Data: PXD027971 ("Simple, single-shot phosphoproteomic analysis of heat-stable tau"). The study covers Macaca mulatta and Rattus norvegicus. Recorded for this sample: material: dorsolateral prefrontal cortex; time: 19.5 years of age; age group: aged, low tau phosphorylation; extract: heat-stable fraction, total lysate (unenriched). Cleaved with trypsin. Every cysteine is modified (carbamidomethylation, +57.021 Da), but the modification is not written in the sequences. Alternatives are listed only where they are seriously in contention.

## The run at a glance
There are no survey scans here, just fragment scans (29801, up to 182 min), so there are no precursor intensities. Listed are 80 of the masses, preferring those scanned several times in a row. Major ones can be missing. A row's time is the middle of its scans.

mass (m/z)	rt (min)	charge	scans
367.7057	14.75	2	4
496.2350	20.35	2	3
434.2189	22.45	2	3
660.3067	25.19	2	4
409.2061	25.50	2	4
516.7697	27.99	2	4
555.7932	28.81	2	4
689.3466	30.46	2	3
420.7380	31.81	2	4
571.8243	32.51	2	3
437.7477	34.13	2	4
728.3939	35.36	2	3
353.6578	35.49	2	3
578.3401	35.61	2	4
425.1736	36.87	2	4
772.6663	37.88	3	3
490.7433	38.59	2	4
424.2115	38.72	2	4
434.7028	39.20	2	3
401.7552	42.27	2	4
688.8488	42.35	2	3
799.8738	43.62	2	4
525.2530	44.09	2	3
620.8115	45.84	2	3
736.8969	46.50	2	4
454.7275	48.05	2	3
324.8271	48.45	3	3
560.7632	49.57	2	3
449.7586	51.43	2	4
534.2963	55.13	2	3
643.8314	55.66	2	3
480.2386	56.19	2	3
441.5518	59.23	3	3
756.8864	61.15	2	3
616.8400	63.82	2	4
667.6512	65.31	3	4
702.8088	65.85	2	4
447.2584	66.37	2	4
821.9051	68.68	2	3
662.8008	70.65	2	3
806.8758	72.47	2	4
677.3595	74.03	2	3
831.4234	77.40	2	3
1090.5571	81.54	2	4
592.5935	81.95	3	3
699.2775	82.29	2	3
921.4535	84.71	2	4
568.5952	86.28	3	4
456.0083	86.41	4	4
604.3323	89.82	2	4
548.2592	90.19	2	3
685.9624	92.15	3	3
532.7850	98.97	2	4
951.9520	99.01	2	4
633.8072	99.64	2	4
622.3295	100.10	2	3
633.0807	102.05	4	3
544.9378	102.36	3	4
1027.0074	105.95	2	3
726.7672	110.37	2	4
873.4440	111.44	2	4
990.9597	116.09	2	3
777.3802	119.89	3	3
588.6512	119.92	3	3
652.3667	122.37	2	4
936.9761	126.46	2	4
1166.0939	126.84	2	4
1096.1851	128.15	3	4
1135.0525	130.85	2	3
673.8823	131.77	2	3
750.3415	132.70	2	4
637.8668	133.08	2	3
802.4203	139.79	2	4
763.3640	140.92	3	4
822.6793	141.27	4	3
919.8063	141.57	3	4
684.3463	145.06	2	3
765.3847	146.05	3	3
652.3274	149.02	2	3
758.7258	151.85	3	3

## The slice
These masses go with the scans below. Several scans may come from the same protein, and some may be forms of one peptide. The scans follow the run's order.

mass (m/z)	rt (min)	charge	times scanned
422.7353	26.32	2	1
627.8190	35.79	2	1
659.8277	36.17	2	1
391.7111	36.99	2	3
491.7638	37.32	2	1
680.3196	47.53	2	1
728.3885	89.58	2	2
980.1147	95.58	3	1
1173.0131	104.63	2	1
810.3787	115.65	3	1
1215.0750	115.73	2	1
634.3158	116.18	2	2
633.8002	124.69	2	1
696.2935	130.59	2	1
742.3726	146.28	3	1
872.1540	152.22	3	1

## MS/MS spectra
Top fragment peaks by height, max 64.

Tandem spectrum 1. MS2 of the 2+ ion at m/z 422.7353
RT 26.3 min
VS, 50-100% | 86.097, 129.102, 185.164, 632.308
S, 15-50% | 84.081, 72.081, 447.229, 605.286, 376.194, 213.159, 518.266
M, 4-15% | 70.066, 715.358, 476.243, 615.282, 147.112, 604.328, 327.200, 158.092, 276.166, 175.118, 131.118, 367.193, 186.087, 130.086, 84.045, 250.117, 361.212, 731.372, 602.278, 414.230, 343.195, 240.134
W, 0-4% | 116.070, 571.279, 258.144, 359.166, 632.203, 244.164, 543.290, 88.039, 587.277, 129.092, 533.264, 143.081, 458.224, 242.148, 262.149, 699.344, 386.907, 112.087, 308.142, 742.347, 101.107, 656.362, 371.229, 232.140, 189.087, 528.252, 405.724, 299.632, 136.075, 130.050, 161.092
Candidates:
1. LVNAAGSGR (secure, 99%)
Fragment assignments: 175.12 -> y1+ +R, 232.14 -> y2+ +G, 376.19 -> y4+ +GS, 447.23 -> y5+ +A, 518.27 -> y6+ +A, 632.31 -> y7+ +N, 731.37 -> y8+ +V, 213.16 -> b2+ +LV, 327.20 -> b3+ +N, 158.09 -> y1-NH3+, 359.17 -> y4-NH3+, 615.28 -> y7-NH3+, 308.14 -> y7-NH3++, 185.16 -> a2+, 143.08 -> int. AA, 186.09 -> int. NA, 72.08 -> Imm-V, 86.10 -> Imm-L/I, 112.09 -> Imm-R-NH3

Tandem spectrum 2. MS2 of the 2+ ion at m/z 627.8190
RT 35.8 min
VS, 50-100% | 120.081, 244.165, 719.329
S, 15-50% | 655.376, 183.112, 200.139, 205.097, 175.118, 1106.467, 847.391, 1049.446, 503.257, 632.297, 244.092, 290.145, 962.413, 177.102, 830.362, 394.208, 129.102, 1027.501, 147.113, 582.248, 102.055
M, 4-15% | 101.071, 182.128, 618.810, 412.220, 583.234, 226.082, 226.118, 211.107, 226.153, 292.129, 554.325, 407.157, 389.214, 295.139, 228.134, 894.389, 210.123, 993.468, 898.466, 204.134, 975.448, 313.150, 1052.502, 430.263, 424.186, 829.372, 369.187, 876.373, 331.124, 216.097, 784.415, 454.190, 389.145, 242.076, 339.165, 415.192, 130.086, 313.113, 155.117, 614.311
Candidates:
1. QVENEPQSVPK (secure, 99%)
Fragment assignments: 147.11 -> y1+ +K, 244.17 -> y2+ +P, 430.26 -> y4+ +SV, 655.38 -> y6+ +PQ, 784.42 -> y7+ +E, 898.47 -> y8+ +N, 1027.50 -> y9+ +E, 228.13 -> b2+ +QV, 129.10 -> y1-H2O+, 130.09 -> y1-NH3+, 226.15 -> y2-H2O+, 210.12 -> b2-H2O+, 211.11 -> b2-NH3+, 339.17 -> b3-H2O+, 454.19 -> b4-NH3+, 582.25 -> b5-H2O+, 583.23 -> b5-NH3+, 894.39 -> b8-H2O+, 993.47 -> b9-H2O+, 101.07 -> a1+, 200.14 -> a2+, 618.81 -> parent-H2O++, 295.14 -> int. PQS-H2O, 313.15 -> int. PQS, 412.22 -> int. PQSV, 102.06 -> Imm-E

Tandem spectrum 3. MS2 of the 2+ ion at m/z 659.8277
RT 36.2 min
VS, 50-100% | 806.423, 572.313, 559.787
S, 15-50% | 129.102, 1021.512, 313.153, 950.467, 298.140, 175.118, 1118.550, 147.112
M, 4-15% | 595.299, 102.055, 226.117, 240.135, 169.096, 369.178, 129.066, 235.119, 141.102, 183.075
Candidates:
1. [+42.0106]-SAPAGSPHPAASAR (secure, 99%)
Fragment assignments: 175.12 -> y1+ +R, 572.31 -> y6+, 806.42 -> y8+ +PH, 950.47 -> y10+ +GS, 1021.51 -> y11+ +A, 1118.55 -> y12+ +P, 559.79 -> y12++, 595.30 -> y13++ +A, 298.14 -> b3+ +[+42.0106]-SAP, 369.18 -> b4+ +A, 183.08 -> b2-H2O+, 102.06 -> a1+, 129.07 -> int. AG, 141.10 -> int. AP-CO, 169.10 -> int. AP, 226.12 -> int. PAG, 235.12 -> int. PH, 240.14 -> int. APA

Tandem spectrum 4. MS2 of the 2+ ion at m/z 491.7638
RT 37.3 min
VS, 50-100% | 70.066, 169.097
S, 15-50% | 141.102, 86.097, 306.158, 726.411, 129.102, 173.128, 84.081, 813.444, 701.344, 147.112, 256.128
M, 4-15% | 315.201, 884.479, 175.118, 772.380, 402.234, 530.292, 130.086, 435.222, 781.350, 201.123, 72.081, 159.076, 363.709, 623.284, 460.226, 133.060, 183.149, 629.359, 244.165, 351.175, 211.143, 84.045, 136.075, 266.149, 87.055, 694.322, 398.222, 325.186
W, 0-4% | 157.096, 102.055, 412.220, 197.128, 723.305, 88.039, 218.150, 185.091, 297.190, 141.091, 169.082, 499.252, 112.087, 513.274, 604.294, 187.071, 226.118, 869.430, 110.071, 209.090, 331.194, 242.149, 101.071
Candidates:
1. LPAPSEGSPK (secure, 99%)
Fragment assignments: 147.11 -> y1+ +K, 244.17 -> y2+ +P, 331.19 -> y3+ +S, 604.29 -> y6+ +SEG, 701.34 -> y7+ +P, 351.18 -> y7++, 772.38 -> y8+ +A, 869.43 -> y9+ +P, 435.22 -> y9++, 211.14 -> b2+ +LP, 129.10 -> y1-H2O+, 130.09 -> y1-NH3+, 499.25 -> y5-H2O+, 183.15 -> a2+, 256.13 -> int. APS, 266.15 -> int. PAP, 70.07 -> Imm-P, 84.05 -> Imm-E-H2O, 84.08 -> Imm-K-NH3, 86.10 -> Imm-L/I, 102.06 -> Imm-E

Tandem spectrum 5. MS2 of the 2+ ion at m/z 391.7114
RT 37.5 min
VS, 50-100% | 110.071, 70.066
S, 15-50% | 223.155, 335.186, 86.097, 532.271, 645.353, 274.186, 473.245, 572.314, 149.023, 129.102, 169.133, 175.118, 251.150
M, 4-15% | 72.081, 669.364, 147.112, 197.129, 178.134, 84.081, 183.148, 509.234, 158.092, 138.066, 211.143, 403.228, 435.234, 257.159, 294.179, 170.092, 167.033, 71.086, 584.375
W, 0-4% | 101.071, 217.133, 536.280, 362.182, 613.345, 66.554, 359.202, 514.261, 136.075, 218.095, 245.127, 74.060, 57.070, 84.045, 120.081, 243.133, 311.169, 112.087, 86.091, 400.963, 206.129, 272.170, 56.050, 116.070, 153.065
Candidates:
1. HLQEGAK (uncertain, 60%)
Fragment assignments: 147.11 -> y1+ +K, 532.27 -> y5+, 645.35 -> y6+ +L, 251.15 -> b2+ +HL, 129.10 -> y1-H2O+, 257.16 -> y3-H2O+, 514.26 -> y5-H2O+, 362.18 -> b3-NH3+, 223.16 -> a2+, 84.05 -> Imm-E-H2O, 84.08 -> Imm-K-NH3, 86.10 -> Imm-L/I, 101.07 -> Imm-Q, 110.07 -> Imm-H

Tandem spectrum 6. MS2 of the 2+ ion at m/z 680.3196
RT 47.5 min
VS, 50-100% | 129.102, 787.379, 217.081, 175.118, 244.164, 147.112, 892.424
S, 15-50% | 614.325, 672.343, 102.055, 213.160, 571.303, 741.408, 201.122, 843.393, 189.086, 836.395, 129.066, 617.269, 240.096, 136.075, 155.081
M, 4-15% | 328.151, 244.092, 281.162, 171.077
Candidates:
1. TDENIDTPETPK (secure, 99%)
Fragment assignments: 147.11 -> y1+ +K, 244.16 -> y2+ +P, 571.30 -> y5+ +PET, 672.34 -> y6+ +T, 787.38 -> y7+ +D, 217.08 -> b2+ +TD, 129.10 -> y1-H2O+, 189.09 -> a2+, 328.15 -> int. TPE, 102.06 -> Imm-E

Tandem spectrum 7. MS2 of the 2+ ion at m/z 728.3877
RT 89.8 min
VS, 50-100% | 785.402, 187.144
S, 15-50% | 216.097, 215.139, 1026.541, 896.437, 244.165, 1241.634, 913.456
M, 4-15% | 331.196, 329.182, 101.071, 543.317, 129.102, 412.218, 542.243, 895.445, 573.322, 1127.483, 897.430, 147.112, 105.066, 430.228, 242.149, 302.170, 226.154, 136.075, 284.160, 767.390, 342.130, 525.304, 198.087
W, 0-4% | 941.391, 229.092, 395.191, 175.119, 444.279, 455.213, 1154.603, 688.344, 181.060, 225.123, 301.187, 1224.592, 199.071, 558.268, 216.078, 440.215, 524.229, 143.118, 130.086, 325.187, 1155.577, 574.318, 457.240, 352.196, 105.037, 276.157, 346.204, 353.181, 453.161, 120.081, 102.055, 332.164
Candidates:
1. TLSQLQPDELSPK (secure, 99%)
Fragment assignments: 147.11 -> y1+ +K, 244.17 -> y2+ +P, 331.20 -> y3+ +S, 444.28 -> y4+ +L, 573.32 -> y5+ +E, 688.34 -> y6+ +D, 785.40 -> y7+ +P, 913.46 -> y8+ +Q, 1026.54 -> y9+ +L, 1154.60 -> y10+ +Q, 1241.63 -> y11+ +S, 215.14 -> b2+ +TL, 302.17 -> b3+ +S, 430.23 -> b4+ +Q, 543.32 -> b5+ +L, 129.10 -> y1-H2O+, 130.09 -> y1-NH3+, 226.15 -> y2-H2O+, 767.39 -> y7-H2O+, 895.45 -> y8-H2O+, 896.44 -> y8-NH3+, 284.16 -> b3-H2O+, 412.22 -> b4-H2O+, 525.30 -> b5-H2O+, 187.14 -> a2+, 198.09 -> int. SQ-H2O, 216.10 -> int. SQ, 242.15 -> int. QL, 329.18 -> int. LSQ, 342.13 -> int. PDE, 455.21 -> int. PDEL, 457.24 -> int. SQLQ, 542.24 -> int. PDELS, 101.07 -> Imm-Q, 102.06 -> Imm-E

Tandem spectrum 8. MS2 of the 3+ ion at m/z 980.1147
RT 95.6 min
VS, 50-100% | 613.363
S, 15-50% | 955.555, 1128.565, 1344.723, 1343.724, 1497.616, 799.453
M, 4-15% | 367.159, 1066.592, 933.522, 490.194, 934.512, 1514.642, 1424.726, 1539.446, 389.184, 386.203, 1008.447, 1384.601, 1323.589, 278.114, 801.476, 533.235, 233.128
Candidates:
1. QQAHKEESS[+79.9663]PDYNPYQGVSVPLQQK at M+1 (uncertain, 40%)
2. QQAHKEES[+79.9663]SPDYNPYQGVSVPLQQK at M+1 (outside chance, 10%)
3. QQAHKEESSPDY[+79.9663]NPYQGVSVPLQQK at M+1 (outside chance, 5%)
Fragment assignments (top candidate): 613.36 -> y5+, 799.45 -> y7+ +SV, 955.56 -> y9+ +GV, 1343.72 -> y12+ +PYQ, 386.20 -> y3-NH3+, 1066.59 -> y10-NH3+, 1323.59 -> b23-NH3++, 278.11 -> int. YN, 389.18 -> int. PYQ, 490.19 -> int. PDYN, 1344.72 -> y12+ isotope

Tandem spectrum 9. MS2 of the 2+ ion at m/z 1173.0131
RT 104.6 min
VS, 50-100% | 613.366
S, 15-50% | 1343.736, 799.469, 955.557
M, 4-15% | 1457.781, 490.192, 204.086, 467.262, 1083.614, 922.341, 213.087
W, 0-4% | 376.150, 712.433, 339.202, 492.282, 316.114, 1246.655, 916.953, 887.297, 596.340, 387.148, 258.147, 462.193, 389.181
Candidates:
1. EESS[+79.9663]PDYNPYQGVSVPLQQK (favoured, 70%)
2. EES[+79.9663]SPDYNPYQGVSVPLQQK (outside chance, 15%)
Fragment assignments (top candidate): 613.37 -> y5+, 712.43 -> y6+ +V, 799.47 -> y7+ +S, 955.56 -> y9+ +GV, 1083.61 -> y10+ +Q, 1246.66 -> y11+ +Y, 1343.74 -> y12+ +P, 1457.78 -> y13+ +N, 916.95 -> y16++ +PDY, 258.15 -> y2-NH3+, 596.34 -> y5-NH3+, 213.09 -> int. PD, 339.20 -> int. PLQ, 376.15 -> int. PDY, 389.18 -> int. PYQ, 467.26 -> int. PLQQ, 490.19 -> int. PDYN

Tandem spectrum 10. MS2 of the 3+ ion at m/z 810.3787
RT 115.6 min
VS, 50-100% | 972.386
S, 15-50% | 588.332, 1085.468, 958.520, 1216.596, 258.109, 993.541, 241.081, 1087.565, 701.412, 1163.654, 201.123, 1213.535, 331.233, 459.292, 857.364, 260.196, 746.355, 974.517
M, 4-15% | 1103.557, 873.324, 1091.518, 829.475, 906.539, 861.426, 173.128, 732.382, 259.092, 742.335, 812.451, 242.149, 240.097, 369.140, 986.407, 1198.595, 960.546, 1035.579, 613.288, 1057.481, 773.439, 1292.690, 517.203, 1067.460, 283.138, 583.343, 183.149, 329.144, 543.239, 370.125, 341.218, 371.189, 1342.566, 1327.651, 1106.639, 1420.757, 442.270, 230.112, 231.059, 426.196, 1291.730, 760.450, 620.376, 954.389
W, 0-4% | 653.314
Candidates:
1. VPGQGSSEDDLQEEEQIEQAIK (secure, 98%)
Fragment assignments: 260.20 -> y2+ +IK, 331.23 -> y3+ +A, 459.29 -> y4+ +Q, 588.33 -> y5+ +E, 701.41 -> y6+ +I, 829.48 -> y7+ +Q, 958.52 -> y8+ +E, 1087.57 -> y9+ +E, 1216.60 -> y10+ +E, 613.29 -> b7+, 742.34 -> b8+ +E, 857.36 -> b9+ +D, 972.39 -> b10+ +D, 1085.47 -> b11+ +L, 1213.54 -> b12+ +Q, 1342.57 -> b13+ +E, 442.27 -> y4-NH3+, 812.45 -> y7-NH3+, 1198.60 -> y10-H2O+, 1327.65 -> y11-NH3+, 954.39 -> b10-H2O+, 1067.46 -> b11-H2O+, 1057.48 -> a11+, 230.11 -> int. QE-CO, 231.06 -> int. DD, 240.10 -> int. QE-H2O, 241.08 -> int. EE-H2O, 242.15 -> int. LQ, 258.11 -> int. QE, 259.09 -> int. EE, 283.14 -> int. PGQ, 329.14 -> int. EQA, 371.19 -> int. LQE

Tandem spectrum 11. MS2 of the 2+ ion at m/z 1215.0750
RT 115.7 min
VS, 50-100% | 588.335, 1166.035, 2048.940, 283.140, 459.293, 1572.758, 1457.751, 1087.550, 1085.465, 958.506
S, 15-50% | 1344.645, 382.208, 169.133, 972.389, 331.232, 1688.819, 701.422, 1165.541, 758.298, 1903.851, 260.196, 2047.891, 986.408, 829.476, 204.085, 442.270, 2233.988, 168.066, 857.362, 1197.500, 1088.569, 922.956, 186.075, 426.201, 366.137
Same neutral mass as scan 10, in a different charge state and at about the same time. The peaks in common include that scan's y2+, y3+, y4+, y5+, y6+, y7+, y8+ and y9+.
Candidates:
1. VPGQGSSEDDLQEEEQIEQAIK (secure, 99%)
Fragment assignments: 260.20 -> y2+ +IK, 331.23 -> y3+ +A, 459.29 -> y4+ +Q, 588.34 -> y5+ +E, 701.42 -> y6+ +I, 829.48 -> y7+ +Q, 958.51 -> y8+ +E, 1087.55 -> y9+ +E, 1344.65 -> y11+ +QE, 1457.75 -> y12+ +L, 1572.76 -> y13+ +D, 1903.85 -> y16+ +SED, 2047.89 -> y18+ +GS, 1165.54 -> y21++ +PGQ, 382.21 -> b4+, 857.36 -> b9+, 972.39 -> b10+ +D, 1085.47 -> b11+ +L, 442.27 -> y4-NH3+, 169.13 -> a2+, 283.14 -> int. PGQ

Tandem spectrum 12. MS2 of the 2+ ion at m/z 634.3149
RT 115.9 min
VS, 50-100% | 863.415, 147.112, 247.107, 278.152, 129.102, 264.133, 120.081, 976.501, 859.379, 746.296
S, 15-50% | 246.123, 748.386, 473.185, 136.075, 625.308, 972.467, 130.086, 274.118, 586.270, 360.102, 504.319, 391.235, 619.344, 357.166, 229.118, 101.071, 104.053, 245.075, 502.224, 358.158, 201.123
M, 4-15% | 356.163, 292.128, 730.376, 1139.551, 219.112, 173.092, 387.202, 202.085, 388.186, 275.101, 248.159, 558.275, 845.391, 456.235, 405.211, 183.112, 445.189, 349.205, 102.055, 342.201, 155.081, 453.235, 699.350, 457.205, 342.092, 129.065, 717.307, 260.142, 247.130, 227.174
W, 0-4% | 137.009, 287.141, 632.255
Candidates:
1. QYLDEDLLMK (secure, 99%)
Fragment assignments: 147.11 -> y1+ +K, 278.15 -> y2+ +M, 391.24 -> y3+ +L, 504.32 -> y4+ +L, 619.34 -> y5+ +D, 748.39 -> y6+ +E, 863.42 -> y7+ +D, 976.50 -> y8+ +L, 1139.55 -> y9+ +Y, 292.13 -> b2+ +QY, 405.21 -> b3+ +L, 129.10 -> y1-H2O+, 130.09 -> y1-NH3+, 260.14 -> y2-H2O+, 730.38 -> y6-H2O+, 274.12 -> b2-H2O+, 275.10 -> b2-NH3+, 387.20 -> b3-H2O+, 388.19 -> b3-NH3+, 502.22 -> b4-H2O+, 632.26 -> b5-NH3+, 746.30 -> b6-H2O+, 859.38 -> b7-H2O+, 972.47 -> b8-H2O+, 101.07 -> a1+, 264.13 -> a2+, 625.31 -> parent-H2O++, 201.12 -> int. LD-CO, 227.17 -> int. LL, 229.12 -> int. LD, 245.08 -> int. DE, 342.09 -> int. DED-H2O, 342.20 -> int. DLL, 358.16 -> int. LDE, 360.10 -> int. DED, 473.19 -> int. LDED, 102.06 -> Imm-E, 104.05 -> Imm-M, 136.08 -> Imm-Y

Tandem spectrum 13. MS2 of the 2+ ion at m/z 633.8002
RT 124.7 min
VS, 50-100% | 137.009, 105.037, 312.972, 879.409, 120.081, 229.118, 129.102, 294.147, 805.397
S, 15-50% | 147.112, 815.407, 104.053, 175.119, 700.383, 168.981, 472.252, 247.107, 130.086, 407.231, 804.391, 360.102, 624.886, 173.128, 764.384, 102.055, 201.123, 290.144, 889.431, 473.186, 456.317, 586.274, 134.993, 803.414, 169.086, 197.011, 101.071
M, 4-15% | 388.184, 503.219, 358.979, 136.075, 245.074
Candidates:
1. [-17.0265]-QYLDEDLLM[+15.9949]K (secure, 99%)
Fragment assignments: 147.11 -> y1+ +K, 294.15 -> y2+ +M[+15.9949], 407.23 -> y3+ +L, 764.38 -> y6+ +EDL, 879.41 -> y7+ +D, 388.18 -> b3+ +[-17.0265]-QYL, 129.10 -> y1-H2O+, 130.09 -> y1-NH3+, 456.32 -> y4-CH4SO+, 700.38 -> y6-CH4SO+, 815.41 -> y7-CH4SO+, 247.11 -> a2+, 360.10 -> int. DED, 473.19 -> int. LDED, 101.07 -> Imm-Q, 102.06 -> Imm-E, 104.05 -> Imm-M, 136.08 -> Imm-Y

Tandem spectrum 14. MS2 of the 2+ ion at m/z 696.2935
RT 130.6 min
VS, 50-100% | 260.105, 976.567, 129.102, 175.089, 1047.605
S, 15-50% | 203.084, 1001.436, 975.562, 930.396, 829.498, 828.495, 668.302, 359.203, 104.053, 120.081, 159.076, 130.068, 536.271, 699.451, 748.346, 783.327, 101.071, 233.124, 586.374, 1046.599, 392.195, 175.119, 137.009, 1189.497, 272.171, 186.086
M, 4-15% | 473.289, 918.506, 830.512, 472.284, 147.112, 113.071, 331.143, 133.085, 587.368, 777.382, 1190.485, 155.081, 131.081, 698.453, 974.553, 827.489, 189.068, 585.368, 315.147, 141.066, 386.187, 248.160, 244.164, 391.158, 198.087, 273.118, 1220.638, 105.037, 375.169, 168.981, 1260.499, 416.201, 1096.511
Candidates:
1. MAGMAFDFENMK (secure, 99%)
Fragment assignments: 147.11 -> y1+ +K, 392.20 -> y3+ +NM, 668.30 -> y5+ +FE, 783.33 -> y6+ +D, 930.40 -> y7+ +F, 1001.44 -> y8+ +A, 1189.50 -> y10+ +GM, 203.08 -> b2+ +MA, 260.11 -> b3+ +G, 129.10 -> y1-H2O+, 375.17 -> y3-NH3+, 175.09 -> a2+, 331.14 -> int. AGMA, 391.16 -> int. FEN, 104.05 -> Imm-M, 120.08 -> Imm-F
Apparently also in the isolation window: ASGQAFELILSPR (2+, m/z 694.88): 159.08 -> b2+, 175.12 -> y1+, 272.17 -> y2+, 359.20 -> y3+, 472.28 -> y4+, 585.37 -> y5+, 698.45 -> y6+, 827.49 -> y7+

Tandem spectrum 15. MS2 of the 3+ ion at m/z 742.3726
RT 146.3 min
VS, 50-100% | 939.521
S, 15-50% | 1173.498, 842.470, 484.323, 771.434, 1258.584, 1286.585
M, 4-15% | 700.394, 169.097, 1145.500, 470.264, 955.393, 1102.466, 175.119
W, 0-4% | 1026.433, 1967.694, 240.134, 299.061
Candidates:
1. MAALLLSAAPLGTT[+79.9663]AKEEMAR (uncertain, 50%)
2. MAALLLSAAPLGT[+79.9663]TAKEEMAR (uncertain, 40%)
Fragment assignments (top candidate): 175.12 -> y1+ +R, 1173.50 -> y10+, 1286.59 -> y11+ +L, 700.39 -> b7+, 771.43 -> b8+ +A, 842.47 -> b9+ +A, 939.52 -> b10+ +P, 169.10 -> int. AP, 240.13 -> int. AAP

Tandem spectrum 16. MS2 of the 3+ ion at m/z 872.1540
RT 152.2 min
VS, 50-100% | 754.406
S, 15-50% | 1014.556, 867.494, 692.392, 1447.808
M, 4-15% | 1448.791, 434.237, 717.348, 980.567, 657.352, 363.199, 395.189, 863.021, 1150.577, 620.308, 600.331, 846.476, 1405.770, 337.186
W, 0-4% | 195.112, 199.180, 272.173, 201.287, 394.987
Candidates:
1. LLAPPEAPGPAPPPAAWIIPGPTTGPK at M+1 (probable, 90%)
Fragment assignments: 600.33 -> y6+, 657.35 -> y7+ +G, 754.41 -> y8+ +P, 867.49 -> y9+ +I, 980.57 -> y10+ +I, 1405.77 -> y14+, 692.39 -> b7+, 846.48 -> b9+ +PG, 1014.56 -> b11+ +PA, 1447.81 -> b16+, 199.18 -> a2+, 195.11 -> int. PP, 337.19 -> int. PPAA, 363.20 -> int. PAPP, 395.19 -> int. APPE, 434.24 -> int. PPPAA

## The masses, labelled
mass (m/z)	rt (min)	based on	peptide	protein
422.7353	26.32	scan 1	LVNAAGSGR	SCG2
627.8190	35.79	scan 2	QVENEPQSVPK	SCG2
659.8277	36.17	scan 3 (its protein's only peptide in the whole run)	[+42.0106]-SAPAGSPHPAASAR	SEC24B (rests on one peptide)
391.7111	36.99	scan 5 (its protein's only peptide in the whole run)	HLQEGAK (uncertain)	Casr, if the peptide is right (rests on one peptide)
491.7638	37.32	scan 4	LPAPSEGSPK	CAMSAP3
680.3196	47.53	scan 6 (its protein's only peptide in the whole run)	TDENIDTPETPK	Aftiphilin clathrin-binding box domain-containing protein (G7NA67) (rests on one peptide)
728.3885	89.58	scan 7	TLSQLQPDELSPK	PTPRN2
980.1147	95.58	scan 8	QQAHKEESS[+79.9663]PDYNPYQGVSVPLQQK at M+1 (only a guess)	SCG2, if the peptide is right
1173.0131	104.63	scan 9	EESS[+79.9663]PDYNPYQGVSVPLQQK (site uncertain)	SCG2
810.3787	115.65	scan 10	VPGQGSSEDDLQEEEQIEQAIK	SCG2
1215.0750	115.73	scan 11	VPGQGSSEDDLQEEEQIEQAIK	SCG2
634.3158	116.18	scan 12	QYLDEDLLMK	SCG2
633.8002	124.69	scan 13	[-17.0265]-QYLDEDLLM[+15.9949]K	SCG2
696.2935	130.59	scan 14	MAGMAFDFENMK	GDI1
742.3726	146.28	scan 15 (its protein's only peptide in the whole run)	MAALLLSAAPLGTT[+79.9663]AKEEMAR (site uncertain)	Sdhc (rests on one peptide)
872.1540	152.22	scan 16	LLAPPEAPGPAPPPAAWIIPGPTTGPK at M+1	CAMSAP3

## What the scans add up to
- Scans 1, 2, 9, 10, 11, 12 and 13: 5 peptides of Secretogranin-2 (SCG2, F6ZTY9). These scans cover residues 72-91, 120-130, 317-325, 527-548 and 583-592 of its 617 residues. Scan 8 may belong here too.
- Scans 4 and 16: 2 peptides of Calmodulin regulated spectrin associated protein family member 3 (CAMSAP3, A0A5F8API7). These scans cover residues 567-576 and 751-777 of its 1276 residues.